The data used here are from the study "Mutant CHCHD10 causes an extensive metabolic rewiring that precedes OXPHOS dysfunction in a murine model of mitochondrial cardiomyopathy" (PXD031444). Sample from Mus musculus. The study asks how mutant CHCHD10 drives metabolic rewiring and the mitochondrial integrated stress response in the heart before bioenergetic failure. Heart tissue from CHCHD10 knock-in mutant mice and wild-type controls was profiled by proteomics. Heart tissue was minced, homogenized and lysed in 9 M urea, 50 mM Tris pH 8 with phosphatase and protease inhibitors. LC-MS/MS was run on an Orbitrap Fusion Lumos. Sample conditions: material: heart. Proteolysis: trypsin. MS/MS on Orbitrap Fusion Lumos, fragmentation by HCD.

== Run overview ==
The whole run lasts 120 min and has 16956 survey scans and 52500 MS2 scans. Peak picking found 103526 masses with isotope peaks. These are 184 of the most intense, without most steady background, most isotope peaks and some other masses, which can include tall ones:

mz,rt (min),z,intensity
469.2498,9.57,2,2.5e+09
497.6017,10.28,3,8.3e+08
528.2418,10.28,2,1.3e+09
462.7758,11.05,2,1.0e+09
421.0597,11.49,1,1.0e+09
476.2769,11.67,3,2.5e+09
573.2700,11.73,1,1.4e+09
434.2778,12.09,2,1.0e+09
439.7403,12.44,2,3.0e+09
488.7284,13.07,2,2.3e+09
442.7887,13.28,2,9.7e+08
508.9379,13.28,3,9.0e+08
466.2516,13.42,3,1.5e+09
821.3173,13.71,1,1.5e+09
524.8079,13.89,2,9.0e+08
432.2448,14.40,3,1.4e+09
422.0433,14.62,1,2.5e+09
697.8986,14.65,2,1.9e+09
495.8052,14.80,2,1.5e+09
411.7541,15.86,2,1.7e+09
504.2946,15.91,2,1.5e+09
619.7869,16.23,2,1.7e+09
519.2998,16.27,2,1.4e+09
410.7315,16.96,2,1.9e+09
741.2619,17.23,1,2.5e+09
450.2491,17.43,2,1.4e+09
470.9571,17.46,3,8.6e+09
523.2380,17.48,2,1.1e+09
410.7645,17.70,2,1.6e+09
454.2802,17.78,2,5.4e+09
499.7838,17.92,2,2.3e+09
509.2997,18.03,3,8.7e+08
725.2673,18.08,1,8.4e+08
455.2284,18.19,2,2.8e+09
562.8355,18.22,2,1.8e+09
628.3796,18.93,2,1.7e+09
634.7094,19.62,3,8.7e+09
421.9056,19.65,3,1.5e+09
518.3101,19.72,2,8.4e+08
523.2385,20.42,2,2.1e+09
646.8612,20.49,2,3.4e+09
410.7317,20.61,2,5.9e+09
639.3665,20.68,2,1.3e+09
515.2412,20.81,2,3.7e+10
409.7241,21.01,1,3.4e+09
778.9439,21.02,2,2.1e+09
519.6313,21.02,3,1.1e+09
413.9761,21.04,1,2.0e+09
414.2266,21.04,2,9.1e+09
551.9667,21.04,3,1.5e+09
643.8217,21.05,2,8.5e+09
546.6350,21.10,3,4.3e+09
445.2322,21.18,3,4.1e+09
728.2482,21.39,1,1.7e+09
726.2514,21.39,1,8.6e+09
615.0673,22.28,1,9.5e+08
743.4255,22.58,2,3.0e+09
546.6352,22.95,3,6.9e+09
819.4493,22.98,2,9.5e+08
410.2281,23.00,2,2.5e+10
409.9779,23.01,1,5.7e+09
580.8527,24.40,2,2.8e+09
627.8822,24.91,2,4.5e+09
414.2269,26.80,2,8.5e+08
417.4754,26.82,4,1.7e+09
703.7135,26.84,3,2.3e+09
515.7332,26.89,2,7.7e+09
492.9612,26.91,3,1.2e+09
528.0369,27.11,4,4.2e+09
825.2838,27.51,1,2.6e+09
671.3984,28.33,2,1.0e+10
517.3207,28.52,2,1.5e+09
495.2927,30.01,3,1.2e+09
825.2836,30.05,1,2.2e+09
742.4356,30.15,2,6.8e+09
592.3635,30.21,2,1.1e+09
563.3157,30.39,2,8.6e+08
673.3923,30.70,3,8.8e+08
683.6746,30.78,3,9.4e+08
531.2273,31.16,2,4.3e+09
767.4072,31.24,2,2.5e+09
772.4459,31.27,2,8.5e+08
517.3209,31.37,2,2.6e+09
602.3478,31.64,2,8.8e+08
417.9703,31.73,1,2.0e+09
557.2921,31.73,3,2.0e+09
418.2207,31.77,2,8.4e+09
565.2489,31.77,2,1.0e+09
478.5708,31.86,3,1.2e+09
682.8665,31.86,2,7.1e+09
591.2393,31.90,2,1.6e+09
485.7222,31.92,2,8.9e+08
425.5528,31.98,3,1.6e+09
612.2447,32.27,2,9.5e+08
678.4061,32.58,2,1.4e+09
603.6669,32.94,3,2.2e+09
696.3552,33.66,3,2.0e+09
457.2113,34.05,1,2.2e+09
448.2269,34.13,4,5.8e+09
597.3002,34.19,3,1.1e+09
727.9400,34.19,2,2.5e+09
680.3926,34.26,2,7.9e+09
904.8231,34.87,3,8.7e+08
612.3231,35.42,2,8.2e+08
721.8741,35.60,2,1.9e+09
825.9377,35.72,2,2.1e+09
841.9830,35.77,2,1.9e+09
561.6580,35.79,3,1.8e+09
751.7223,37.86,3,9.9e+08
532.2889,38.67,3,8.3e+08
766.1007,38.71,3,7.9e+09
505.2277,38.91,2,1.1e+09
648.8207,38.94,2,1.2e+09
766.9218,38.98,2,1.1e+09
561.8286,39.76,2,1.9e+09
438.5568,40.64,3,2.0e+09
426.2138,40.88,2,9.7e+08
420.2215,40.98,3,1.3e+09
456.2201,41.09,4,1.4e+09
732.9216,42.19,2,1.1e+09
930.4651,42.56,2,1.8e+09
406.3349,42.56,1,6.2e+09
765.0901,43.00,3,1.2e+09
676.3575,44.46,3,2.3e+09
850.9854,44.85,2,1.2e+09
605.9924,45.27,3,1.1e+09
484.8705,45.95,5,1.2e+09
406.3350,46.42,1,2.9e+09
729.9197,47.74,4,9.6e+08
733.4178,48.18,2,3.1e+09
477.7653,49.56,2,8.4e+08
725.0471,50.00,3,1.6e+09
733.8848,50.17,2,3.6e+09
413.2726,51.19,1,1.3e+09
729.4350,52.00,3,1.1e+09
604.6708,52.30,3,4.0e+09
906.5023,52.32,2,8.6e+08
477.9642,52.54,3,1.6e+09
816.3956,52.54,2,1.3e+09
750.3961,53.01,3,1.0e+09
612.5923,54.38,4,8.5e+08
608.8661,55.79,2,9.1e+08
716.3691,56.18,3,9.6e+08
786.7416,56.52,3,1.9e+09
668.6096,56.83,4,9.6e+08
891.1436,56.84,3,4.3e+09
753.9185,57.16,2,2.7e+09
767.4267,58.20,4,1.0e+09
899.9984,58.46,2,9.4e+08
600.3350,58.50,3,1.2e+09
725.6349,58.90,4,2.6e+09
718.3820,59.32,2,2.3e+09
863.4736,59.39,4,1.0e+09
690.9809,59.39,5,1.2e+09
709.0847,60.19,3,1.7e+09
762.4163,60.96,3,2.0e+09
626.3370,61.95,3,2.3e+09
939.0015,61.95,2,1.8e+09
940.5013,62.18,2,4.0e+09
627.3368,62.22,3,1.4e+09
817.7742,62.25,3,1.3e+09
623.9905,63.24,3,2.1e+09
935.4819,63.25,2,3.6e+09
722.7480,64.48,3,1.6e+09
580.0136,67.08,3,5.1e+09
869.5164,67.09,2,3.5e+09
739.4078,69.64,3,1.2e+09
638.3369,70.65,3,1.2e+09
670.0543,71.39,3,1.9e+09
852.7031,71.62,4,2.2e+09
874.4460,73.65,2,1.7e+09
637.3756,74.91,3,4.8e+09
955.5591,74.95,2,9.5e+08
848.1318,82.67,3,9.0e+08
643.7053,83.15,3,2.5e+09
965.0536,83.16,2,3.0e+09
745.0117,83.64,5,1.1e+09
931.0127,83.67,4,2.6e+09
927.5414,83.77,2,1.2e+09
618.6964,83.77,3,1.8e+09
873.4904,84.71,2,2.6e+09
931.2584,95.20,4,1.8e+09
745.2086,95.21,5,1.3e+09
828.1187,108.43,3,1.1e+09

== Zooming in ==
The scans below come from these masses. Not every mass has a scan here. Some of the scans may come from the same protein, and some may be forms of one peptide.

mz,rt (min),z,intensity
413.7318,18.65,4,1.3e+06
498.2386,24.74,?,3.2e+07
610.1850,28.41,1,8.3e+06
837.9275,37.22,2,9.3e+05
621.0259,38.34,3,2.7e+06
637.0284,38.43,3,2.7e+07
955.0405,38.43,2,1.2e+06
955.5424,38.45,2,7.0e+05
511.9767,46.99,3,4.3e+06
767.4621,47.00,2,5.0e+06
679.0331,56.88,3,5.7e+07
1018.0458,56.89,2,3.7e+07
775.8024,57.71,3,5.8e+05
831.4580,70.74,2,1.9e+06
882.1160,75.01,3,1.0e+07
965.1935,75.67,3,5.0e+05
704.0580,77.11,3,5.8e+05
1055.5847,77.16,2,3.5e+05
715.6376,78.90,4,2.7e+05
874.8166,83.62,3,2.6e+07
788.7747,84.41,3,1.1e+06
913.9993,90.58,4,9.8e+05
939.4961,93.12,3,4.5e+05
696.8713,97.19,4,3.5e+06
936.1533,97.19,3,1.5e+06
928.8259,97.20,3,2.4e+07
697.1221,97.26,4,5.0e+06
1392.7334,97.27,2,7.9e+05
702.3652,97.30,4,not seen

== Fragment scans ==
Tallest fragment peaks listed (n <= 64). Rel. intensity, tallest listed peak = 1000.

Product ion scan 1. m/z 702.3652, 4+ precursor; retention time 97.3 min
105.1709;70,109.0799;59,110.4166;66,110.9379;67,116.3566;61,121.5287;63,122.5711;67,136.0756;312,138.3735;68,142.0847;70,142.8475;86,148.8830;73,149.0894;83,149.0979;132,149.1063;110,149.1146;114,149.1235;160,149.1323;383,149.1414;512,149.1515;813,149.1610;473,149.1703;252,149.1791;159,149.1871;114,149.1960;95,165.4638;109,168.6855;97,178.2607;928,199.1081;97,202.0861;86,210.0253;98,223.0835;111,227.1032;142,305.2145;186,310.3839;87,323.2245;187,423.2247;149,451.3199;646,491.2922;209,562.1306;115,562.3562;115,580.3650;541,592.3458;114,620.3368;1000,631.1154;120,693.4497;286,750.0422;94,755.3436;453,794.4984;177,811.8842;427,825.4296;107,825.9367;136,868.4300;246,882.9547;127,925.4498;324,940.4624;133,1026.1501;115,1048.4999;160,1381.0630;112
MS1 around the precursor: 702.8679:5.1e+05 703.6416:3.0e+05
Peaks accounted for:
  451.3199 y1 +K(tmtpro)
  580.3650 y2 +E
  693.4497 y3 +L
  794.4984 y4 +T
  825.4296 y12^2+
  882.9547 y13^2+ +D
  940.4624 y14^2+ +D
  491.2922 b1 +(tmtpro)-W
  620.3368 b2 +E
  562.3562 y2-H2O
  592.3458 a2
  423.2247 internal PPLD
  136.0756 immonium Y
  305.2145 whole tag
  825.9367 y12^2+ isotope
Interpretation: (tmtpro)-WEPPLDDGGSEIINYTLEK(tmtpro), carrying a sodium ion in place of a proton (+21.982 Da) at an undetermined site (confidence 90%)
Protein: Titin (Ttn, A2ASS6)

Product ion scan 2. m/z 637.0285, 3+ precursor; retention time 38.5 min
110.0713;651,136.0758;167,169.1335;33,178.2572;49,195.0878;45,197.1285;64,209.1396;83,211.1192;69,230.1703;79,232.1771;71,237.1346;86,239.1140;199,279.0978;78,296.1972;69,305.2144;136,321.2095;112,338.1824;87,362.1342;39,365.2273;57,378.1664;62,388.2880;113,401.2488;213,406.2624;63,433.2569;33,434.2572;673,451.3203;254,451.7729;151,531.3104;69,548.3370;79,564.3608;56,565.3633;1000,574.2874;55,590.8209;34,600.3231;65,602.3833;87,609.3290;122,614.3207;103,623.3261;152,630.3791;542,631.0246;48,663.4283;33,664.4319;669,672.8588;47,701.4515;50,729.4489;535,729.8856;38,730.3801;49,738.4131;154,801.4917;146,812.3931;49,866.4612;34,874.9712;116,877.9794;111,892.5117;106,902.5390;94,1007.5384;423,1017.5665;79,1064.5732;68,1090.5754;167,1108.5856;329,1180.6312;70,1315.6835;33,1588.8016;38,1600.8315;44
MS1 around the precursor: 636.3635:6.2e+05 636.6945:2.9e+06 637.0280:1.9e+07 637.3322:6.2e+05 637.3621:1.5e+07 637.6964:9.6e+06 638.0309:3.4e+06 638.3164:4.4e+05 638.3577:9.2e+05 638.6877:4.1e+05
Peaks accounted for:
  451.3203 y1 +K(tmtpro)
  565.3633 y2 +N
  664.4319 y3 +V
  801.4917 y4 +H
  401.2488 y4^2+
  902.5390 y5 +T
  451.7729 y5^2+
  1017.5665 y6 +D
  1180.6312 y7 +Y
  590.8209 y7^2+
  738.4131 y10^2+ +PVV
  434.2572 b1 +(tmtpro)-E
  531.3104 b2 +P
  630.3791 b3 +V
  729.4489 b4 +V
  892.5117 b5 +Y
  1007.5384 b6 +D
  1108.5856 b7 +T
  623.3261 b8^2+ +H
  672.8588 b9^2+ +V
  729.8856 b10^2+ +N
  548.3370 y2-NH3
  1090.5754 b7-H2O
  614.3207 b8-H2O^2+
  406.2624 a1
  602.3833 a3
  701.4515 a4
  631.0246 p-H2O^3+
  169.1335 internal PV-CO
  197.1285 internal PV
  209.1396 internal HV-CO
  211.1192 internal TH-CO
  237.1346 internal HV
  239.1140 internal TH
  279.0978 internal YD
  296.1972 internal PVV
  338.1824 internal THV
  378.1664 internal VYD
  574.2874 internal PVVYD
  110.0713 immonium H
  136.0758 immonium Y
  305.2144 whole tag
Interpretation: (tmtpro)-EPVVYDTHVNK(tmtpro) (confidence 99%)
Protein: Titin (Ttn, A2ASS6)

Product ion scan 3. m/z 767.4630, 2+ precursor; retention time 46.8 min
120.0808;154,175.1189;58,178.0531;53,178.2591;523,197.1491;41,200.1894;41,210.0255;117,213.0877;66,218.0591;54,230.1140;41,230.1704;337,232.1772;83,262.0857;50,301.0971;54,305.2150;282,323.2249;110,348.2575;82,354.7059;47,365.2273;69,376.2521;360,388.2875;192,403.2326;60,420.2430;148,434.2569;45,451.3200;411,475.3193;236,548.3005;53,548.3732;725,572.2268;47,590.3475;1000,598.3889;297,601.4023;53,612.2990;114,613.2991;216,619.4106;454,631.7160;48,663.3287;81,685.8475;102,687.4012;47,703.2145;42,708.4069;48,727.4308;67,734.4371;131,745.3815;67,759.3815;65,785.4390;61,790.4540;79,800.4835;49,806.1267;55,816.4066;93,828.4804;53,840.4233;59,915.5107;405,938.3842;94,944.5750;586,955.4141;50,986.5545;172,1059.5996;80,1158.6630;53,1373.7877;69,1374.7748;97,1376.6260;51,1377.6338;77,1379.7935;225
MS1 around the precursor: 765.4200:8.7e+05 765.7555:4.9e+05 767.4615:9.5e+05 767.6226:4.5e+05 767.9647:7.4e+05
Peaks accounted for:
  451.3200 y1 +K(tmtpro)
  548.3732 y2 +P
  619.4106 y3 +A
  734.4371 y4 +D
  944.5750 y6 +PI
  1059.5996 y7 +D
  1158.6630 y8 +V
  376.2521 b1 +(tmtpro)-A
  475.3193 b2 +V
  590.3475 b3 +D
  687.4012 b4 +P
  800.4835 b5 +I
  915.5107 b6 +D
  986.5545 b7 +A
  601.4023 y3-H2O
  348.2575 a1
  213.0877 internal DP
  305.2150 whole tag
Interpretation: (tmtpro)-AVDPIDAPK(tmtpro) (confidence 99%)
Protein: Titin (Ttn, A2ASS6)

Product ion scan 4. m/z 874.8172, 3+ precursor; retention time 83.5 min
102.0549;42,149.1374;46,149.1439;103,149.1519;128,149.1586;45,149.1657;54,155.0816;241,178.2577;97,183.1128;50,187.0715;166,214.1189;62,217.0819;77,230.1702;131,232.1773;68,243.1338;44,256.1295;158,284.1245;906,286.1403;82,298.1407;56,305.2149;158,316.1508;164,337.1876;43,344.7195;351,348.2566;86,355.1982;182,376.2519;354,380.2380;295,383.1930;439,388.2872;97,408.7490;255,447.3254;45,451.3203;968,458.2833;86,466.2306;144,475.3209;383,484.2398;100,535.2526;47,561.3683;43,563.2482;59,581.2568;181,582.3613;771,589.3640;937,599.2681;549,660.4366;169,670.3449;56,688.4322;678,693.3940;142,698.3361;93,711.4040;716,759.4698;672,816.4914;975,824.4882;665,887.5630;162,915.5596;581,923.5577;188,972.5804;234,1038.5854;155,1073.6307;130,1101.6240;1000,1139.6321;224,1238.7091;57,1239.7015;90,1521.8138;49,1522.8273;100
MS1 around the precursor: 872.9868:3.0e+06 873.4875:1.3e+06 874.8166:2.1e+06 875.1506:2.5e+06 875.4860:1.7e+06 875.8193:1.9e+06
Peaks accounted for:
  451.3203 y1 +K(tmtpro)
  582.3613 y2 +M
  711.4040 y3 +E
  824.4882 y4 +I
  923.5577 y5 +V
  1038.5854 y6 +D
  1139.6321 y7 +T
  1238.7091 y8 +V
  1521.8138 y11 +PGE
  376.2519 b1 +(tmtpro)-A
  475.3209 b2 +V
  589.3640 b3 +N
  688.4322 b4 +V
  759.4698 b5 +A
  816.4914 b6 +G
  915.5596 b7 +V
  972.5804 b8 +G
  1101.6240 b9 +E
  693.3940 y3-H2O
  348.2566 a1
  447.3254 a2
  561.3683 a3
  660.4366 a4
  887.5630 a7
  1073.6307 a9
  155.0816 internal PG
  187.0715 internal GE
  214.1189 internal VN
  217.0819 internal TD
  243.1338 internal IE
  284.1245 internal GEP
  286.1403 internal VGE
  298.1407 internal VTD-H2O
  316.1508 internal VTD
  383.1930 internal VGEP
  484.2398 internal PGEVT
  599.2681 internal PGEVTD
  102.0549 immonium E
  305.2149 whole tag
Interpretation: (tmtpro)-AVNVAGVGEPGEVTDVIEMK(tmtpro) (confidence 99%)
Protein: Titin (Ttn, A2ASS6)

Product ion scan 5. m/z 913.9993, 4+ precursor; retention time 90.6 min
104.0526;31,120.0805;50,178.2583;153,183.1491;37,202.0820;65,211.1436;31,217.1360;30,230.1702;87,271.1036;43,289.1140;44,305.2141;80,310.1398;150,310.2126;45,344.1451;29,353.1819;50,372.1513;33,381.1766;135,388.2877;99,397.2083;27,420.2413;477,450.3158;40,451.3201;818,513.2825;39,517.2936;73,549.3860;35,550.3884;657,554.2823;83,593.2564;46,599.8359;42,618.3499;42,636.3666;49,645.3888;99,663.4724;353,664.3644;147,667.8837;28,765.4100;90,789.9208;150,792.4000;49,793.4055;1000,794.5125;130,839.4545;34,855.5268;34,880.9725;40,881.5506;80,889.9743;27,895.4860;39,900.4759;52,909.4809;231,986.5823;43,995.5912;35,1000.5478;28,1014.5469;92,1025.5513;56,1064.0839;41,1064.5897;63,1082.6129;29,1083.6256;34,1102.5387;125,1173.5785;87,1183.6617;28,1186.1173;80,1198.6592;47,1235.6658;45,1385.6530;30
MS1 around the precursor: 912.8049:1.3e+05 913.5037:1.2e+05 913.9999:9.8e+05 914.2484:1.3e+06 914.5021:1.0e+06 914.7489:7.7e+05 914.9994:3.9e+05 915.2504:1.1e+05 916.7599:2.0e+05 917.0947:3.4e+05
Peaks accounted for:
  451.3201 y1 +K(tmtpro)
  550.3884 y2 +V
  663.4724 y3 +L
  794.5125 y4 +M
  881.5506 y5 +S
  995.5912 y6 +N
  1082.6129 y7 +S
  1183.6617 y8 +T
  420.2413 b1 +(tmtpro)-D
  517.2936 b2 +P
  664.3644 b3 +F
  793.4055 b4 +E
  1102.5387 b7 +PPD
  1173.5785 b8 +A
  1385.6530 b10 +PD
  909.4809 b11^2+ +K(tmtpro)
  1014.5469 b13^2+ +PI
  1064.0839 b14^2+ +V
  1186.1173 b16^2+ +ED
  900.4759 b11-H2O^2+
  636.3666 a3
  765.4100 a4
  183.1491 internal PI-CO
  202.0820 internal SN
  211.1436 internal PI
  271.1036 internal SNS-H2O
  289.1140 internal SNS
  310.1398 internal PPD
  310.2126 internal PIV
  344.1451 internal VED
  381.1766 internal PPDA
  554.2823 internal PIVED
  593.2564 internal PPDAPD
  645.3888 internal PDK(tmtpro)
  855.5268 internal PDK(tmtpro)PI
  104.0526 immonium M
  120.0805 immonium F
  305.2141 whole tag
  1064.5897 b14^2+ isotope
  1083.6256 y7 isotope
Interpretation: (tmtpro)-DPFEPPDAPDK(tmtpro)PIVEDVTSNSMLVK(tmtpro) (confidence 99%)
Protein: Titin (Ttn, A2ASS6)

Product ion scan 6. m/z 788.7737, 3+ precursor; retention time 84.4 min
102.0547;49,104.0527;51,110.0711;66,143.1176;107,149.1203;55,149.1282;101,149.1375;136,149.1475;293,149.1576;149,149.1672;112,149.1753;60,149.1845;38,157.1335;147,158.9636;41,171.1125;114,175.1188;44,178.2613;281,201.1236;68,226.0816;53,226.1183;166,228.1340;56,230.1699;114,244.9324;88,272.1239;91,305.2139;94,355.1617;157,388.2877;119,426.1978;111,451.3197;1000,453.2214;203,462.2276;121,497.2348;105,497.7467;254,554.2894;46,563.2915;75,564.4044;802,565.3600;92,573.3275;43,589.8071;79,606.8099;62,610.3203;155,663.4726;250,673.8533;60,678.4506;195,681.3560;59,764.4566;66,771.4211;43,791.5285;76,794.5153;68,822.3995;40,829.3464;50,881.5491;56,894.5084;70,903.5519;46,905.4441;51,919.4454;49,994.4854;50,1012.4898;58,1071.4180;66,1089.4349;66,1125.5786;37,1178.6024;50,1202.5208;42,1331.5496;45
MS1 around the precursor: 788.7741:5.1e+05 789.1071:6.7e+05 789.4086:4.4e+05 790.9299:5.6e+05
Peaks accounted for:
  451.3197 y1 +K(tmtpro)
  564.4044 y2 +I
  663.4726 y3 +V
  794.5153 y4 +M
  881.5491 y5 +S
  610.3203 b6
  681.3560 b7 +A
  1125.5786 b11
  1178.6024 b12-H2O
  157.1335 a2
  272.1239 internal EAA
  355.1617 internal PQE
  426.1978 internal PQEA
  497.2348 internal PQEAA
  102.0547 immonium E
  104.0527 immonium M
  305.2139 whole tag
Interpretation: ALPQEAAIETTAISSSMVIK(tmtpro) (confidence 90%)
Protein: Titin (Ttn, A2ASS6)

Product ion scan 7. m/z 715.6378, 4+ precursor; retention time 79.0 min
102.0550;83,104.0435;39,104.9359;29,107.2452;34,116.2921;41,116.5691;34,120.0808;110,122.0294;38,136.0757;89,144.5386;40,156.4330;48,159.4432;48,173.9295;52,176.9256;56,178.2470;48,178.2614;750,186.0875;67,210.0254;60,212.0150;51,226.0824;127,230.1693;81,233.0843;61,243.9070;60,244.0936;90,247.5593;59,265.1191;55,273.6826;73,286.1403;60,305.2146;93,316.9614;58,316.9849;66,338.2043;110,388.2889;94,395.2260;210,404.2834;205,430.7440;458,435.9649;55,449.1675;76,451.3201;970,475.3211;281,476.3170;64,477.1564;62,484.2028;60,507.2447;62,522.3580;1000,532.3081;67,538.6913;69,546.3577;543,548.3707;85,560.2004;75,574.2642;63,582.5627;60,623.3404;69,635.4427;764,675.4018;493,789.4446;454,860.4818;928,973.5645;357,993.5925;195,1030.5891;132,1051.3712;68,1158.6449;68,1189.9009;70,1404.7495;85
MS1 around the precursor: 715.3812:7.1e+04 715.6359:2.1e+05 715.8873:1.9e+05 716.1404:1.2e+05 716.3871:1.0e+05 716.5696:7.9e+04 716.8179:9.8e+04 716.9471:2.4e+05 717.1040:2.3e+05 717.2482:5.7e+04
Peaks accounted for:
  451.3201 y1 +K(tmtpro)
  522.3580 y2 +A
  635.4427 y3 +L
  993.5925 y7
  404.2834 b1 +(tmtpro)-V
  475.3211 b2 +A
  546.3577 b3 +A
  675.4018 b4 +E
  789.4446 b5 +N
  860.4818 b6 +A
  973.5645 b7 +I
  1030.5891 b8 +G
  1158.6449 b9 +Q
  186.0875 internal NA
  226.0824 internal EN-H2O
  244.0936 internal EN
  265.1191 internal YT
  286.1403 internal IGD
  507.2447 internal YTEI
  102.0550 immonium E
  136.0757 immonium Y
  305.2146 whole tag
Interpretation: (tmtpro)-VAAENAIGQSDYTEIGDSVLAK(tmtpro) (confidence 99%)
Protein: Titin (Ttn, A2ASS6)

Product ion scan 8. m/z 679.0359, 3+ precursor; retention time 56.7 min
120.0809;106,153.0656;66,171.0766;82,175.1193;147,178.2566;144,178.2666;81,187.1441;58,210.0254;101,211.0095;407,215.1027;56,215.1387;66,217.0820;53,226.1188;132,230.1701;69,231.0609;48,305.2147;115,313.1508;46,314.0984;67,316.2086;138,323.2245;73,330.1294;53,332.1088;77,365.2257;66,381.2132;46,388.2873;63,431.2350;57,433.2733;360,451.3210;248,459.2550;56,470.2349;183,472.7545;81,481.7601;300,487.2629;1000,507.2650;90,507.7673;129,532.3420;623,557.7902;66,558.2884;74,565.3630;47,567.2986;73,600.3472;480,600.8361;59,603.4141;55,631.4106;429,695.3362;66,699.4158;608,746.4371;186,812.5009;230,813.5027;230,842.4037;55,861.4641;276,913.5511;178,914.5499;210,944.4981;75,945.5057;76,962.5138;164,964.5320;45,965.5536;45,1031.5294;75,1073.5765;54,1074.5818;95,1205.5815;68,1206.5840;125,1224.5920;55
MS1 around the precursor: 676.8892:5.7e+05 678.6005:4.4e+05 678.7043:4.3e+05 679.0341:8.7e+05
Peaks accounted for:
  175.1193 y1 +R
  487.2629 y4 +PQS
  600.3472 y5 +I
  699.4158 y6 +V
  812.5009 y7 +L
  913.5511 y8 +T
  1073.5765 y9 +C(cam)
  433.2733 b1 +(tmtpro)-Q
  532.3420 b2 +V
  631.4106 b3 +V
  746.4371 b4 +D
  861.4641 b5 +D
  962.5138 b6 +T
  470.2349 y4-NH3
  944.4981 b6-H2O
  1205.5815 b8-H2O
  603.4141 a3
  187.1441 internal TL-CO
  215.1027 internal VD
  215.1387 internal TL
  217.0820 internal DT
  226.1188 internal PQ
  231.0609 internal DD
  313.1508 internal PQS
  314.0984 internal DDT-H2O
  330.1294 internal VDD
  332.1088 internal DDT
  305.2147 whole tag
  813.5027 y7 isotope
  945.5057 b6-H2O isotope
Interpretation: (tmtpro)-QVVDDTC(cam)TLVIPQSR (confidence 99%)
Protein: Titin (Ttn, A2ASS6)

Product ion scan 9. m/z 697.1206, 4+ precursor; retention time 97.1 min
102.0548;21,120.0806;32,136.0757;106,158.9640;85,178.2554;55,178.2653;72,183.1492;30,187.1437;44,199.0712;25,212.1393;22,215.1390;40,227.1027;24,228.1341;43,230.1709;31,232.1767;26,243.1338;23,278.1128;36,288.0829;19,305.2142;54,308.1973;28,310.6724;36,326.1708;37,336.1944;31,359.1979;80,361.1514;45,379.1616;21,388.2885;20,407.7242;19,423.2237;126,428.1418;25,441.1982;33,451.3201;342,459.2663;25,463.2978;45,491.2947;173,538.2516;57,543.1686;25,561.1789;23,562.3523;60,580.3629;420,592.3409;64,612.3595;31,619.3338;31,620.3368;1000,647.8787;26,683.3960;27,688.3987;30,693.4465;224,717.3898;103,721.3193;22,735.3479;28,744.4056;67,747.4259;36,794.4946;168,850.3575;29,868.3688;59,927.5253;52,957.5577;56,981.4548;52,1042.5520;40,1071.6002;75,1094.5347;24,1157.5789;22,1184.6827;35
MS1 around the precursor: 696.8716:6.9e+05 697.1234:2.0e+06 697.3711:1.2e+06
Peaks accounted for:
  451.3201 y1 +K(tmtpro)
  580.3629 y2 +E
  693.4465 y3 +L
  794.4946 y4 +T
  957.5577 y5 +Y
  1071.6002 y6 +N
  1184.6827 y7 +I
  491.2947 b1 +(tmtpro)-W
  620.3368 b2 +E
  717.3898 b3 +P
  927.5253 b5 +PL
  1042.5520 b6 +D
  1157.5789 b7 +D
  562.3523 y2-H2O
  463.2978 a1
  592.3409 a2
  187.1437 internal TL-CO
  215.1390 internal TL
  227.1027 internal EP
  228.1341 internal IN
  243.1338 internal EI
  278.1128 internal NY
  288.0829 internal DDG
  308.1973 internal PPL
  326.1708 internal PLD
  361.1514 internal NYT-H2O
  379.1616 internal NYT
  423.2237 internal PPLD
  441.1982 internal PLDD
  538.2516 internal PPLDD
  102.0548 immonium E
  136.0757 immonium Y
  305.2142 whole tag
Interpretation: (tmtpro)-WEPPLDDGGSEIINYTLEK(tmtpro) via the M+1 peak (confidence 99%)
Protein: Titin (Ttn, A2ASS6)

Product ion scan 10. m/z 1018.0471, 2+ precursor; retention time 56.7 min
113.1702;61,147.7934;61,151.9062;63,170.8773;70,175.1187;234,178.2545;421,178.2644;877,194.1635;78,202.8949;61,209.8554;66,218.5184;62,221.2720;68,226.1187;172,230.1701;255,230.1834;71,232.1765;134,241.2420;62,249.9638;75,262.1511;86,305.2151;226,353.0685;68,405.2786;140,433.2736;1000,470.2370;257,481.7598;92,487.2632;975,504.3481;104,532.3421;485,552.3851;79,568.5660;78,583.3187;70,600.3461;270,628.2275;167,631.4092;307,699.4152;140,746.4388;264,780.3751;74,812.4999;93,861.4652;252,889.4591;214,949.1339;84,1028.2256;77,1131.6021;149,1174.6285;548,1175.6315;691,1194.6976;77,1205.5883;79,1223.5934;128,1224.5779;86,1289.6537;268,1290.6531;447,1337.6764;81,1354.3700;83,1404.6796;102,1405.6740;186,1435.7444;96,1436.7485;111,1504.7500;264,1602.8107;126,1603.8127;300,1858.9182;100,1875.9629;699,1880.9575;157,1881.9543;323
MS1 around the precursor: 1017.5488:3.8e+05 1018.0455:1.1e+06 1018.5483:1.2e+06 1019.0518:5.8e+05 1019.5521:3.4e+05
Same neutral mass as scan 8, in a different charge state and at about the same time. Recurring here: scan 8's b3, b4, b5, y1, y4, y5, y6 and y7.
Peaks accounted for:
  175.1187 y1 +R
  262.1511 y2 +S
  487.2632 y4 +PQ
  600.3461 y5 +I
  699.4152 y6 +V
  812.4999 y7 +L
  1174.6285 y10 +TC(cam)T
  1289.6537 y11 +D
  1404.6796 y12 +D
  1602.8107 y14 +VV
  433.2736 b1 +(tmtpro)-Q
  532.3421 b2 +V
  631.4092 b3 +V
  746.4388 b4 +D
  861.4652 b5 +D
  1223.5934 b8 +TC(cam)T
  1435.7444 b10 +LV
  470.2370 y4-NH3
  583.3187 y5-NH3
  1205.5883 b8-H2O
  405.2786 a1
  504.3481 a2
  226.1187 internal PQ
  305.2151 whole tag
  1175.6315 y10 isotope
  1436.7485 b10 isotope
Interpretation: (tmtpro)-QVVDDTC(cam)TLVIPQSR (confidence 99%)
Protein: Titin (Ttn, A2ASS6)

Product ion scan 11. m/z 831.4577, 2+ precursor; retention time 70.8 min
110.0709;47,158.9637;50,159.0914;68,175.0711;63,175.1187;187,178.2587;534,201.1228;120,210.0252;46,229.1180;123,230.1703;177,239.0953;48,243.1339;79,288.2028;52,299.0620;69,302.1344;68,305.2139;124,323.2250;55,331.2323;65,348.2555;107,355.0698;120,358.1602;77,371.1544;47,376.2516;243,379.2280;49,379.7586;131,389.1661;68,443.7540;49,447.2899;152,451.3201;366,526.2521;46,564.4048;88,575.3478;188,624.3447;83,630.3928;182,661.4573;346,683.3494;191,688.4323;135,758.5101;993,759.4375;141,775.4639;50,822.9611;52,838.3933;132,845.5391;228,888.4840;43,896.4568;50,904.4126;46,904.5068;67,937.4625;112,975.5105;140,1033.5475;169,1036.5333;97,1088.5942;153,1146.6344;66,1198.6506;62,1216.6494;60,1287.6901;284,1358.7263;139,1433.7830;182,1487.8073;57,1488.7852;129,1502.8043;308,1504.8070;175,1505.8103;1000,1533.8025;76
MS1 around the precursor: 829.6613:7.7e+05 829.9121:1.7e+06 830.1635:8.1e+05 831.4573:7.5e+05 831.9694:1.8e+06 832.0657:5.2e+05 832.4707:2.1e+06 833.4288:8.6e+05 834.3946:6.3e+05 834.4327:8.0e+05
Peaks accounted for:
  451.3201 y1 +K(tmtpro)
  564.4048 y2 +L
  661.4573 y3 +P
  758.5101 y4 +P
  845.5391 y5 +S
  175.0711 b2 +SS
  389.1661 b4 +VD
  904.4126 b8
  371.1544 b4-H2O
  302.1344 internal SVD
  358.1602 internal DLE
  159.0914 immonium W
  305.2139 whole tag
Interpretation: SSVDLEWSPPLK(tmtpro) (confidence 99%)
Protein: Titin (Ttn, A2ASS6)

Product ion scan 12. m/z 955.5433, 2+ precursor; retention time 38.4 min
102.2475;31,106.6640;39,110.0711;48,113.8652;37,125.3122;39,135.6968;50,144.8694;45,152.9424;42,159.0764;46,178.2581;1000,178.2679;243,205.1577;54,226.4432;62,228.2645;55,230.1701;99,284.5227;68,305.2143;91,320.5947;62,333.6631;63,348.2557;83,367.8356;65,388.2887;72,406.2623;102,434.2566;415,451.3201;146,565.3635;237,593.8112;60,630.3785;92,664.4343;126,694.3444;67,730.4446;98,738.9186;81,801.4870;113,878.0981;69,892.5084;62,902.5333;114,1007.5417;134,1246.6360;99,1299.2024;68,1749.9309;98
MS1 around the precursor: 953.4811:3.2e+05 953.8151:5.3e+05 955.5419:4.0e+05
Peaks accounted for:
  451.3201 y1 +K(tmtpro)
  565.3635 y2 +N
  664.4343 y3 +V
  801.4870 y4 +H
  902.5333 y5 +T
  434.2566 b1 +(tmtpro)-E
  630.3785 b3 +PV
  892.5084 b5 +VY
  1007.5417 b6 +D
  406.2623 a1
  110.0711 immonium H
  305.2143 whole tag
Interpretation: (tmtpro)-EPVVYDTHVNK(tmtpro) via the M+1 peak (confidence 99%)
Protein: Titin (Ttn, A2ASS6)

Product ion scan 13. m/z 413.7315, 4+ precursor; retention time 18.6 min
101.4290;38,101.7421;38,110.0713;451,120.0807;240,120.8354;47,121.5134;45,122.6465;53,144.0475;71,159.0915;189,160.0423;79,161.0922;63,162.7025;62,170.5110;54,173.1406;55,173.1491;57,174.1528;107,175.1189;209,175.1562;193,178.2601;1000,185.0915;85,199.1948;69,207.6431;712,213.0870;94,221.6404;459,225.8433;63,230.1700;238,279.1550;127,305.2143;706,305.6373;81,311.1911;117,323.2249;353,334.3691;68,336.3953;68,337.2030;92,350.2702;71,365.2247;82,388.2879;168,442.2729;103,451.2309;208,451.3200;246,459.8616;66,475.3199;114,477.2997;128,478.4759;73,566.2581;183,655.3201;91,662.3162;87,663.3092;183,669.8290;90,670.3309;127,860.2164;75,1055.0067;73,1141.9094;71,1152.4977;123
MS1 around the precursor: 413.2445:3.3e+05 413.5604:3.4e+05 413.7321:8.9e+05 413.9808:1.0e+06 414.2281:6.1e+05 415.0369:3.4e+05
Peaks accounted for:
  175.1189 y1 +R
  451.2309 y3 +FE
  566.2581 y4 +D
  663.3092 y5 +P
  442.2729 b1 +(tmtpro)-H
  221.6404 b1^2+
  279.1550 b2^2+ +D
  110.0713 immonium H
  120.0807 immonium F
  305.2143 whole tag
Interpretation: (tmtpro)-HDK(tmtpro)PDFER (confidence 90%)
Protein: Titin (Ttn, A2ASS6)

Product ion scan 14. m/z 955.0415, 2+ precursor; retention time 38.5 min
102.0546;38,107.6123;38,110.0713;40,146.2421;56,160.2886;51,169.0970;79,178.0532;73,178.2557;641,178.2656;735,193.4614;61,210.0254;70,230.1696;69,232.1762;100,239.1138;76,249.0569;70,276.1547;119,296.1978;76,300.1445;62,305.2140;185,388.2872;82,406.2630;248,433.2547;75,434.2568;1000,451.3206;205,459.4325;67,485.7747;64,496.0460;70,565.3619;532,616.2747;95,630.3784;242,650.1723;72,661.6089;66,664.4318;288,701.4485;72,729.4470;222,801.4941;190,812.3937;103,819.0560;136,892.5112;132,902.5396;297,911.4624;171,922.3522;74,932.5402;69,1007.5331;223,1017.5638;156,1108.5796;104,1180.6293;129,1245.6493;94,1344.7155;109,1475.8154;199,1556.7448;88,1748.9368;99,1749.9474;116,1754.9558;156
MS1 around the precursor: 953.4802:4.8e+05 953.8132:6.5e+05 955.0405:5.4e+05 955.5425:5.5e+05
Same neutral mass as scan 2, at another charge and at about the same time. Recurring here: scan 2's b7, y1, y2, y3, y4, y5, y6 and y7.
Peaks accounted for:
  451.3206 y1 +K(tmtpro)
  565.3619 y2 +N
  664.4318 y3 +V
  801.4941 y4 +H
  902.5396 y5 +T
  1017.5638 y6 +D
  1180.6293 y7 +Y
  1475.8154 y10 +PVV
  434.2568 b1 +(tmtpro)-E
  630.3784 b3 +PV
  729.4470 b4 +V
  892.5112 b5 +Y
  1007.5331 b6 +D
  1108.5796 b7 +T
  1245.6493 b8 +H
  1344.7155 b9 +V
  406.2630 a1
  701.4485 a4
  239.1138 internal TH
  296.1978 internal PVV
  102.0546 immonium E
  110.0713 immonium H
  305.2140 whole tag
Interpretation: (tmtpro)-EPVVYDTHVNK(tmtpro) (confidence 99%)
Protein: Titin (Ttn, A2ASS6)

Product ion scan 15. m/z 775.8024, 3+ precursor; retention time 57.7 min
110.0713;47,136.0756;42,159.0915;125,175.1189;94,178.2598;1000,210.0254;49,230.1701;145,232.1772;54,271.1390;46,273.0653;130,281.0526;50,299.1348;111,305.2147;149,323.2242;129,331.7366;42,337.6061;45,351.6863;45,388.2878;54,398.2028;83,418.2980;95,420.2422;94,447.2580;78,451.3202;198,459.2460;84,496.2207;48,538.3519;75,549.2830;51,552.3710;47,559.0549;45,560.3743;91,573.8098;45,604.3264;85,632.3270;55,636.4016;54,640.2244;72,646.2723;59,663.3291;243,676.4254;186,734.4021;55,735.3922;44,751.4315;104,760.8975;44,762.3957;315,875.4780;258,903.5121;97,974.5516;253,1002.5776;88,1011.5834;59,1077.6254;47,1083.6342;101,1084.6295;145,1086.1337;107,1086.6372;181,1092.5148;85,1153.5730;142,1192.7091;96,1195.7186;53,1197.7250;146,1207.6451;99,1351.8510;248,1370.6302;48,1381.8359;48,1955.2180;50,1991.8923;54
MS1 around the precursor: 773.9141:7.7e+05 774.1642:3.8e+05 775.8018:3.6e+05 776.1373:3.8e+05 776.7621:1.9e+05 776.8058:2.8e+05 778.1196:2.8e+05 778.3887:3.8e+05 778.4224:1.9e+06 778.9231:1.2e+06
Peaks accounted for:
  451.3202 y1 +K(tmtpro)
  1351.8510 y6
  676.4254 y6^2+
  420.2422 b1 +(tmtpro)-D
  549.2830 b2 +E
  663.3291 b3 +N
  762.3957 b4 +V
  875.4780 b5 +I
  974.5516 b6 +V
  734.4021 a4
  305.2147 whole tag
Interpretation: (tmtpro)-DENVIVPEEIK(tmtpro)K(tmtpro) (confidence 99%)
Protein: Titin (Ttn, A2ASS6)

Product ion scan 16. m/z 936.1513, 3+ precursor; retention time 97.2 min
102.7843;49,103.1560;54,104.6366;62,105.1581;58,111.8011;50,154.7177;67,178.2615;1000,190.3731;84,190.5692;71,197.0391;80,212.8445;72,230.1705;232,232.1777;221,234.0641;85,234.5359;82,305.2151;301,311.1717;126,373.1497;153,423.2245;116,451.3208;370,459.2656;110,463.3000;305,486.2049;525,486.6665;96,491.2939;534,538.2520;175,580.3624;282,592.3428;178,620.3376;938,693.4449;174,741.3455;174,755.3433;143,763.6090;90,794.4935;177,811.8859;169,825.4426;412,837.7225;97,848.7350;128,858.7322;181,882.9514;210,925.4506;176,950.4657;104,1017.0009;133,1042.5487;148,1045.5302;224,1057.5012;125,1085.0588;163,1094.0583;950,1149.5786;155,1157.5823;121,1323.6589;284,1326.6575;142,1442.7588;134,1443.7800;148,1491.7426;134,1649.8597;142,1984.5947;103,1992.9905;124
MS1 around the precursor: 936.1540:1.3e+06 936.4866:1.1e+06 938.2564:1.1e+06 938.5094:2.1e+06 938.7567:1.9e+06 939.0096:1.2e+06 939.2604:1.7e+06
Same neutral mass as scan 1, in a different charge state and at about the same time. Recurring here: that scan's b1, b2, y1, y2, y3, y4, y12^2+ and y13^2+.
Peaks accounted for:
  451.3208 y1 +K(tmtpro)
  580.3624 y2 +E
  693.4449 y3 +L
  794.4935 y4 +T
  1649.8597 y12
  825.4426 y12^2+
  882.9514 y13^2+ +D
  1992.9905 y15 +LD
  1045.5302 y16^2+ +P
  1094.0583 y17^2+ +P
  491.2939 b1 +(tmtpro)-W
  620.3376 b2 +E
  1042.5487 b6
  1157.5823 b7 +D
  1085.0588 y17-H2O^2+
  1149.5786 y18-H2O^2+
  463.3000 a1
  592.3428 a2
  423.2245 internal PPLD
  538.2520 internal PPLDD
  305.2151 whole tag
Interpretation: (tmtpro)-WEPPLDDGGSEIINYTLEK(tmtpro) with a sodium ion in place of a proton (+21.982 Da) (unlocalised) (confidence 90%)
Protein: Titin (Ttn, A2ASS6)

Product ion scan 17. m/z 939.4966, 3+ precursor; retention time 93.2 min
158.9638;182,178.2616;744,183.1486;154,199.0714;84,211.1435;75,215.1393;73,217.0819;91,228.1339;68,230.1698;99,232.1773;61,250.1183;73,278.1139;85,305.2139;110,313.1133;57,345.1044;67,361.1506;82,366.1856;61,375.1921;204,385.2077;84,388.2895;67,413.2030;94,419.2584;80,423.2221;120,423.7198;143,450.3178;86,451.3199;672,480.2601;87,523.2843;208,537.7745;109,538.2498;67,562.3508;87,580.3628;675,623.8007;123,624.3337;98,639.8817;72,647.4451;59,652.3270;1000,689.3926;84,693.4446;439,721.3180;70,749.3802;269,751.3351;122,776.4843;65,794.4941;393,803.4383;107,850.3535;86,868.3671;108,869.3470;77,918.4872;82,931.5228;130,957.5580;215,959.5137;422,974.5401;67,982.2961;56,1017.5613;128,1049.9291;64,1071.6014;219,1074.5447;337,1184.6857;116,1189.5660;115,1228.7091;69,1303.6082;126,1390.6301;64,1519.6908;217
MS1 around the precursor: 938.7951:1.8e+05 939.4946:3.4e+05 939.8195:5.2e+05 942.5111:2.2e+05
Relative to scan 16, this peptide measures about 10.04 Da heavier. Recurring here: scan 16's y1, y2, y3 and y4.
Peaks accounted for:
  451.3199 y1 +K(tmtpro)
  580.3628 y2 +E
  693.4446 y3 +L
  794.4941 y4 +T
  957.5580 y5 +Y
  1071.6014 y6 +N
  1184.6857 y7 +I
  523.2843 b1 +(tmtpro)-W(diox)
  652.3270 b2 +E
  749.3802 b3 +P
  959.5137 b5 +PL
  1074.5447 b6 +D
  1189.5660 b7 +D
  1303.6082 b9 +GG
  1519.6908 b11 +SE
  562.3508 y2-H2O
  776.4843 y4-H2O
  624.3337 a2
  931.5228 a5
  183.1486 internal PL-CO
  199.0714 internal SE-H2O
  211.1435 internal PL
  215.1393 internal TL
  217.0819 internal SE
  228.1339 internal IN
  250.1183 internal NY-CO
  278.1139 internal NY
  345.1044 internal DDGG
  423.2221 internal PPLD
  538.2498 internal PPLDD
  305.2139 whole tag
Interpretation: (tmtpro)-W(diox)EPPLDDGGSEIINYTLEK(tmtpro) (confidence 90%)
Protein: Titin (Ttn, A2ASS6)

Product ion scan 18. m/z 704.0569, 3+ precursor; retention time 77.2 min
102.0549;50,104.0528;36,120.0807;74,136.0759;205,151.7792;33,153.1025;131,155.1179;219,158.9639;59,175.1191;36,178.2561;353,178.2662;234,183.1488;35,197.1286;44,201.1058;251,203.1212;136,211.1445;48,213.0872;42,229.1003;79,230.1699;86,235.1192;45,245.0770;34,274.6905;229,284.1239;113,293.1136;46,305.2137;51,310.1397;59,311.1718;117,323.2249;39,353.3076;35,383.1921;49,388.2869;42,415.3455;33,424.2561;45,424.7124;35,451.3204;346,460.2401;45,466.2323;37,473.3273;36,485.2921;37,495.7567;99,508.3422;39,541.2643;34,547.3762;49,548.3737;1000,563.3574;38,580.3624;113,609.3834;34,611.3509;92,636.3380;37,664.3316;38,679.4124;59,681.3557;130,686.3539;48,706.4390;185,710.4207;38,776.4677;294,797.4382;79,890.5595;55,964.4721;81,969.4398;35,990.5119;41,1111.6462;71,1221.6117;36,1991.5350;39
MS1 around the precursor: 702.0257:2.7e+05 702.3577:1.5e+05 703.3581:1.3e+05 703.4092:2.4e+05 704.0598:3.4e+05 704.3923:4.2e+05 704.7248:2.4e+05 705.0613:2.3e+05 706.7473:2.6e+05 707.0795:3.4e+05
Peaks accounted for:
  451.3204 y1 +K(tmtpro)
  548.3737 y2 +P
  274.6905 y2^2+
  679.4124 y3 +M
  776.4677 y4 +P
  681.3557 b7
  964.4721 b10 +PAD
  1221.6117 b13 +VTG
  664.3316 b7-NH3
  284.1239 internal GEP
  311.1718 internal PVN
  383.1921 internal GEPV
  424.2561 internal PVNI
  541.2643 internal PADVTG
  102.0549 immonium E
  104.0528 immonium M
  305.2137 whole tag
Interpretation: AGEPVNIPADVTGLPMPK(tmtpro) (confidence 90%)
Protein: Titin (Ttn, A2ASS6)

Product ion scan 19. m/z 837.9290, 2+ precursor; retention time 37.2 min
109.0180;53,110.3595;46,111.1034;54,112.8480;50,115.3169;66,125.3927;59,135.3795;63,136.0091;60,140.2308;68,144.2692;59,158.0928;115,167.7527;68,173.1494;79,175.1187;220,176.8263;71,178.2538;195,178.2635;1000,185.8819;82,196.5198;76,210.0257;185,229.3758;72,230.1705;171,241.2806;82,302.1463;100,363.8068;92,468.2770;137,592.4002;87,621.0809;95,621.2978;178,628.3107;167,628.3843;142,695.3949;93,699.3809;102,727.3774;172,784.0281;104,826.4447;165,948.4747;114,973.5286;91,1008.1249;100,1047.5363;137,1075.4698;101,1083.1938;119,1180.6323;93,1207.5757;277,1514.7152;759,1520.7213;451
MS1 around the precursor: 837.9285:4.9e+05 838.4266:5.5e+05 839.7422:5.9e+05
Peaks accounted for:
  175.1187 y1 +R
  621.2978 y6
  948.4747 y9 +VVE
  1047.5363 y10 +V
  1207.5757 y11 +C(cam)
  468.2770 b1 +(tmtpro)-Y
  628.3107 b2 +C(cam)
  727.3774 b3 +V
  826.4447 b4 +V
  158.0928 y1-NH3
  302.1463 y3-NH3
  699.3809 a3
Interpretation: (tmtpro)-YC(cam)VVVENSTGSR (confidence 99%)
Protein: Titin (Ttn, A2ASS6)

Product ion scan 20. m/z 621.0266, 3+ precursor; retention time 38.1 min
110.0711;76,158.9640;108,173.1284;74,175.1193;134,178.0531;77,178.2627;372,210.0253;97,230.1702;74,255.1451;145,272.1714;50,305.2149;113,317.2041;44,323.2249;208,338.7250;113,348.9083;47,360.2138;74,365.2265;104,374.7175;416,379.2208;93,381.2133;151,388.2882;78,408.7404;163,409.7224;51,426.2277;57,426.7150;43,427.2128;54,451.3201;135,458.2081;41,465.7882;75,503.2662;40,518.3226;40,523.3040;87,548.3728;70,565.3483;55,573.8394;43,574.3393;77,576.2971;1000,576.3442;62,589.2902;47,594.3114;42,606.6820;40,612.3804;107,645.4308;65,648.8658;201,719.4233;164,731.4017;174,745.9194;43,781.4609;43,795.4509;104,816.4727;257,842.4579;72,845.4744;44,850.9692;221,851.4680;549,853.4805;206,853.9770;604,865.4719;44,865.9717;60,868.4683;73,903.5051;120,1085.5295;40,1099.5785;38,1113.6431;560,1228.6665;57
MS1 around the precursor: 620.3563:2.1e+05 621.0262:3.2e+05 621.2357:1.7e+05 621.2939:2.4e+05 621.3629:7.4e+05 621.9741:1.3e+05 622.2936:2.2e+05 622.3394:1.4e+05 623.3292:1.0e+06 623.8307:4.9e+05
Peaks accounted for:
  175.1193 y1 +R
  272.1714 y2 +P
  565.3483 y5 +PPV
  719.4233 y7 +PG
  360.2138 y7^2+
  816.4727 y8 +P
  408.7404 y8^2+
  903.5051 y9 +S
  1113.6431 y11 +PI
  1228.6665 y12 +D
  317.2041 b3^2+ +(tmtpro)-TAR
  374.7175 b4^2+ +D
  845.4744 b5 +P
  523.3040 b7^2+ +IS
  648.8658 b10^2+ +PPG
  745.9194 b12^2+ +PP
  795.4509 b13^2+ +V
  255.1451 y2-NH3
  731.4017 b4-NH3
  305.2149 whole tag
Interpretation: (tmtpro)-TARDPISPPGPPVPR (confidence 99%)
Protein: Titin (Ttn, A2ASS6)

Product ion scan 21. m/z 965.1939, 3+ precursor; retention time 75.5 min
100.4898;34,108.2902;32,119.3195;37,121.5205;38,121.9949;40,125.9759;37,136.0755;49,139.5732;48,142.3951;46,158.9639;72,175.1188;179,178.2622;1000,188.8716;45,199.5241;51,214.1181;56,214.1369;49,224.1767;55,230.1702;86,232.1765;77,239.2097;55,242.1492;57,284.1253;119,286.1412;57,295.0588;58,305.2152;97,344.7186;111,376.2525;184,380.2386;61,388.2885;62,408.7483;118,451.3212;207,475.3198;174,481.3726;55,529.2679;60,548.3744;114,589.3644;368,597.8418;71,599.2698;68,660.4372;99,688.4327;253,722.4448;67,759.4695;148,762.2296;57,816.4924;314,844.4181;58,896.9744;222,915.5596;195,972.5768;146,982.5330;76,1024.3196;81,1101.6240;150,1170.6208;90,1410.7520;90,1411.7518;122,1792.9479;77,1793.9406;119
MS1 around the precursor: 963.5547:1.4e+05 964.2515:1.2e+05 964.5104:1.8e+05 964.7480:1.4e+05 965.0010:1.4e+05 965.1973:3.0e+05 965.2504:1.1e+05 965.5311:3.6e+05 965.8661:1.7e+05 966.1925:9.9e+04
Relative to scan 4, this peptide measures about 271.13 Da heavier. Shared peaks include that scan's b2, b3, b4, b5, b6, b7, b8 and b9. Shifted by that mass: that scan's y1 to 722.4448 (y3 here), y3 to 982.5330 (y5 here), y7 to 1410.7520 (y9 here), y11 to 1792.9479 (y13 here).
Peaks accounted for:
  175.1188 y1 +R
  722.4448 y3 +K(tmtpro)D
  982.5330 y5 +EM
  597.8418 y7^2+ +VI
  1410.7520 y9 +TD
  1792.9479 y13
  896.9744 y13^2+
  376.2525 b1 +(tmtpro)-A
  475.3198 b2 +V
  589.3644 b3 +N
  688.4327 b4 +V
  759.4695 b5 +A
  816.4924 b6 +G
  915.5596 b7 +V
  972.5768 b8 +G
  1101.6240 b9 +E
  660.4372 a4
  214.1181 internal VN
  284.1253 internal GEP
  286.1412 internal VGE
  599.2698 internal PGEVTD
  305.2152 whole tag
  1411.7518 y9 isotope
  1793.9406 y13 isotope
Interpretation: (tmtpro)-AVNVAGVGEPGEVTDVIEMK(tmtpro)DR (confidence 99%)
Protein: Titin (Ttn, A2ASS6)

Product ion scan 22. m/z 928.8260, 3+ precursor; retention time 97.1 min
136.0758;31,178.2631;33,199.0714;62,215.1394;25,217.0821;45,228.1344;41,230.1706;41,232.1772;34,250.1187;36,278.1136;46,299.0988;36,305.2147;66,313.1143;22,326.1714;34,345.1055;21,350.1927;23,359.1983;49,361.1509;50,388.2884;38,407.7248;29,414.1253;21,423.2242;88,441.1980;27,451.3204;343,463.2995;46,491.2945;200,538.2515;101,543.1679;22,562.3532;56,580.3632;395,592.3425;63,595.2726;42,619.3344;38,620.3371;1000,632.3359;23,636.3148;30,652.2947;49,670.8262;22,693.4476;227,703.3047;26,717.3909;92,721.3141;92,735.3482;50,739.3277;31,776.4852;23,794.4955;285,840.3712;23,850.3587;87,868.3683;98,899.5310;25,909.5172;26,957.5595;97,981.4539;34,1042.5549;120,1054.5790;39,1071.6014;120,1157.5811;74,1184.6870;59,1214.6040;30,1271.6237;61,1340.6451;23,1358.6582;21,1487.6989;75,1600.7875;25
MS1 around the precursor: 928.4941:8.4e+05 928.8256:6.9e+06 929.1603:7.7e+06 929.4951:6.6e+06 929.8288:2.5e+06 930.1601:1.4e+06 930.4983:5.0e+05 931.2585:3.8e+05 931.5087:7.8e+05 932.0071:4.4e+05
Relative to scan 1, the neutral mass is about 21.98 Da lighter. Recurring here: that scan's b1, b2, y1, y2, y3 and y4.
Peaks accounted for:
  451.3204 y1 +K(tmtpro)
  580.3632 y2 +E
  693.4476 y3 +L
  794.4955 y4 +T
  957.5595 y5 +Y
  1071.6014 y6 +N
  1184.6870 y7 +I
  491.2945 b1 +(tmtpro)-W
  620.3371 b2 +E
  717.3909 b3 +P
  1042.5549 b6 +PLD
  1157.5811 b7 +D
  1214.6040 b8 +G
  1271.6237 b9 +G
  1358.6582 b10 +S
  1487.6989 b11 +E
  1600.7875 b12 +I
  562.3532 y2-H2O
  776.4852 y4-H2O
  1054.5790 y6-NH3
  909.5172 b5-H2O
  1340.6451 b10-H2O
  463.2995 a1
  592.3425 a2
  199.0714 internal SE-H2O
  215.1394 internal TL
  217.0821 internal SE
  228.1344 internal IN
  250.1187 internal NY-CO
  278.1136 internal NY
  326.1714 internal PLD
  345.1055 internal DDGG
  423.2242 internal PPLD
  441.1980 internal PLDD
  538.2515 internal PPLDD
  595.2726 internal PPLDDG
  136.0758 immonium Y
  305.2147 whole tag
Interpretation: (tmtpro)-WEPPLDDGGSEIINYTLEK(tmtpro) (confidence 99%)
Protein: Titin (Ttn, A2ASS6)

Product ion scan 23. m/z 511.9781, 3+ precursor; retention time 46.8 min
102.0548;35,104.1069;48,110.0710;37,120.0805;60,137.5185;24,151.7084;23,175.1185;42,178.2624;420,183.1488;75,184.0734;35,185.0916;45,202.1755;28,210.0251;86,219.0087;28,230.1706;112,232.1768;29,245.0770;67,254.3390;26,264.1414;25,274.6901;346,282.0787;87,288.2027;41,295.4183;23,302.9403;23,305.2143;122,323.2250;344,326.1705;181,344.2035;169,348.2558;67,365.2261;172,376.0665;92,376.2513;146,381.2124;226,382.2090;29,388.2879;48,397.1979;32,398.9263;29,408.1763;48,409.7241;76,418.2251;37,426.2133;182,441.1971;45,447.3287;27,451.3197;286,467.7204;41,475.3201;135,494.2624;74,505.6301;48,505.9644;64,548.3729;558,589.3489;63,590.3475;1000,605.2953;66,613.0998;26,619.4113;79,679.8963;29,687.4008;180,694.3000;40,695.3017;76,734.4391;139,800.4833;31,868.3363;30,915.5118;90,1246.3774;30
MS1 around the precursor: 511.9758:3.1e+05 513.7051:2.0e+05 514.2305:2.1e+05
Same neutral mass as scan 3, in a different charge state and at about the same time. The peaks in common include that scan's b3, b4, b5, b6, y1, y2, y3 and y4.
Peaks accounted for:
  451.3197 y1 +K(tmtpro)
  548.3729 y2 +P
  274.6901 y2^2+
  619.4113 y3 +A
  734.4391 y4 +D
  376.2513 b1 +(tmtpro)-A
  475.3201 b2 +V
  590.3475 b3 +D
  687.4008 b4 +P
  800.4833 b5 +I
  915.5118 b6 +D
  348.2558 a1
  447.3287 a2
  326.1705 internal DPI
  441.1971 internal DPID
  494.2624 internal PIDAP
  305.2143 whole tag
Interpretation: (tmtpro)-AVDPIDAPK(tmtpro) (confidence 99%)
Protein: Titin (Ttn, A2ASS6)

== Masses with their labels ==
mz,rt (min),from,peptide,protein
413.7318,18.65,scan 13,(tmtpro)-HDK(tmtpro)PDFER,Ttn
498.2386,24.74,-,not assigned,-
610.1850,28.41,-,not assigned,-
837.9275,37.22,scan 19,(tmtpro)-YC(cam)VVVENSTGSR,Ttn
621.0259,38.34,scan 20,(tmtpro)-TARDPISPPGPPVPR,Ttn
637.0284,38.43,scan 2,(tmtpro)-EPVVYDTHVNK(tmtpro),Ttn
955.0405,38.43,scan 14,(tmtpro)-EPVVYDTHVNK(tmtpro),Ttn
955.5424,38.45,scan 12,(tmtpro)-EPVVYDTHVNK(tmtpro) via the M+1 peak,Ttn
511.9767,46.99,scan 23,(tmtpro)-AVDPIDAPK(tmtpro),Ttn
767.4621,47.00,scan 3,(tmtpro)-AVDPIDAPK(tmtpro),Ttn
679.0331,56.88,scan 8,(tmtpro)-QVVDDTC(cam)TLVIPQSR,Ttn
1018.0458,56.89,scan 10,(tmtpro)-QVVDDTC(cam)TLVIPQSR,Ttn
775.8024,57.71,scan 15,(tmtpro)-DENVIVPEEIK(tmtpro)K(tmtpro),Ttn
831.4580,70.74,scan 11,SSVDLEWSPPLK(tmtpro),Ttn
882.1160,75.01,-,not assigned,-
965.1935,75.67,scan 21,(tmtpro)-AVNVAGVGEPGEVTDVIEMK(tmtpro)DR,Ttn
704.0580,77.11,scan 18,AGEPVNIPADVTGLPMPK(tmtpro),Ttn
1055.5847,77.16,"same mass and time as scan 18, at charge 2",AGEPVNIPADVTGLPMPK(tmtpro),Ttn
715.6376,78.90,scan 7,(tmtpro)-VAAENAIGQSDYTEIGDSVLAK(tmtpro),Ttn
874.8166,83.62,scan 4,(tmtpro)-AVNVAGVGEPGEVTDVIEMK(tmtpro),Ttn
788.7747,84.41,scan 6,ALPQEAAIETTAISSSMVIK(tmtpro),Ttn
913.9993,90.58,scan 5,(tmtpro)-DPFEPPDAPDK(tmtpro)PIVEDVTSNSMLVK(tmtpro),Ttn
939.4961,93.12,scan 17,(tmtpro)-W(diox)EPPLDDGGSEIINYTLEK(tmtpro),Ttn
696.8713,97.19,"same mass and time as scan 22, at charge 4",(tmtpro)-WEPPLDDGGSEIINYTLEK(tmtpro),Ttn
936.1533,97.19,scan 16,"(tmtpro)-WEPPLDDGGSEIINYTLEK(tmtpro), carrying a sodium ion in place of a proton (+21.982 Da) at an undetermined site",Ttn
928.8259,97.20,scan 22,(tmtpro)-WEPPLDDGGSEIINYTLEK(tmtpro),Ttn
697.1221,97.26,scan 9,(tmtpro)-WEPPLDDGGSEIINYTLEK(tmtpro) via the M+1 peak,Ttn
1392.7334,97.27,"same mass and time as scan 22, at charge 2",(tmtpro)-WEPPLDDGGSEIINYTLEK(tmtpro),Ttn
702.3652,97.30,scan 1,(tmtpro)-WEPPLDDGGSEIINYTLEK(tmtpro) with a sodium ion in place of a proton (+21.982 Da); the site is not settled,Ttn

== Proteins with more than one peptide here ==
- Scans 1, 2, 3, 4, 5, 6, 7, 8, 9, 10, 11, 12, 13, 14, 15, 16, 17, 18, 19, 20, 21, 22 and 23: 15 peptides of Titin (Ttn, A2ASS6). These scans cover residues 15946-15967, 16463-16471, 16505-16516, 16611-16629, 16687-16711, 16784-16798, 17125-17132, 17201-17218, 17951-17976, 18224-18235, 18286-18307, 18353-18372 and 18678-18689 of its 35213 residues.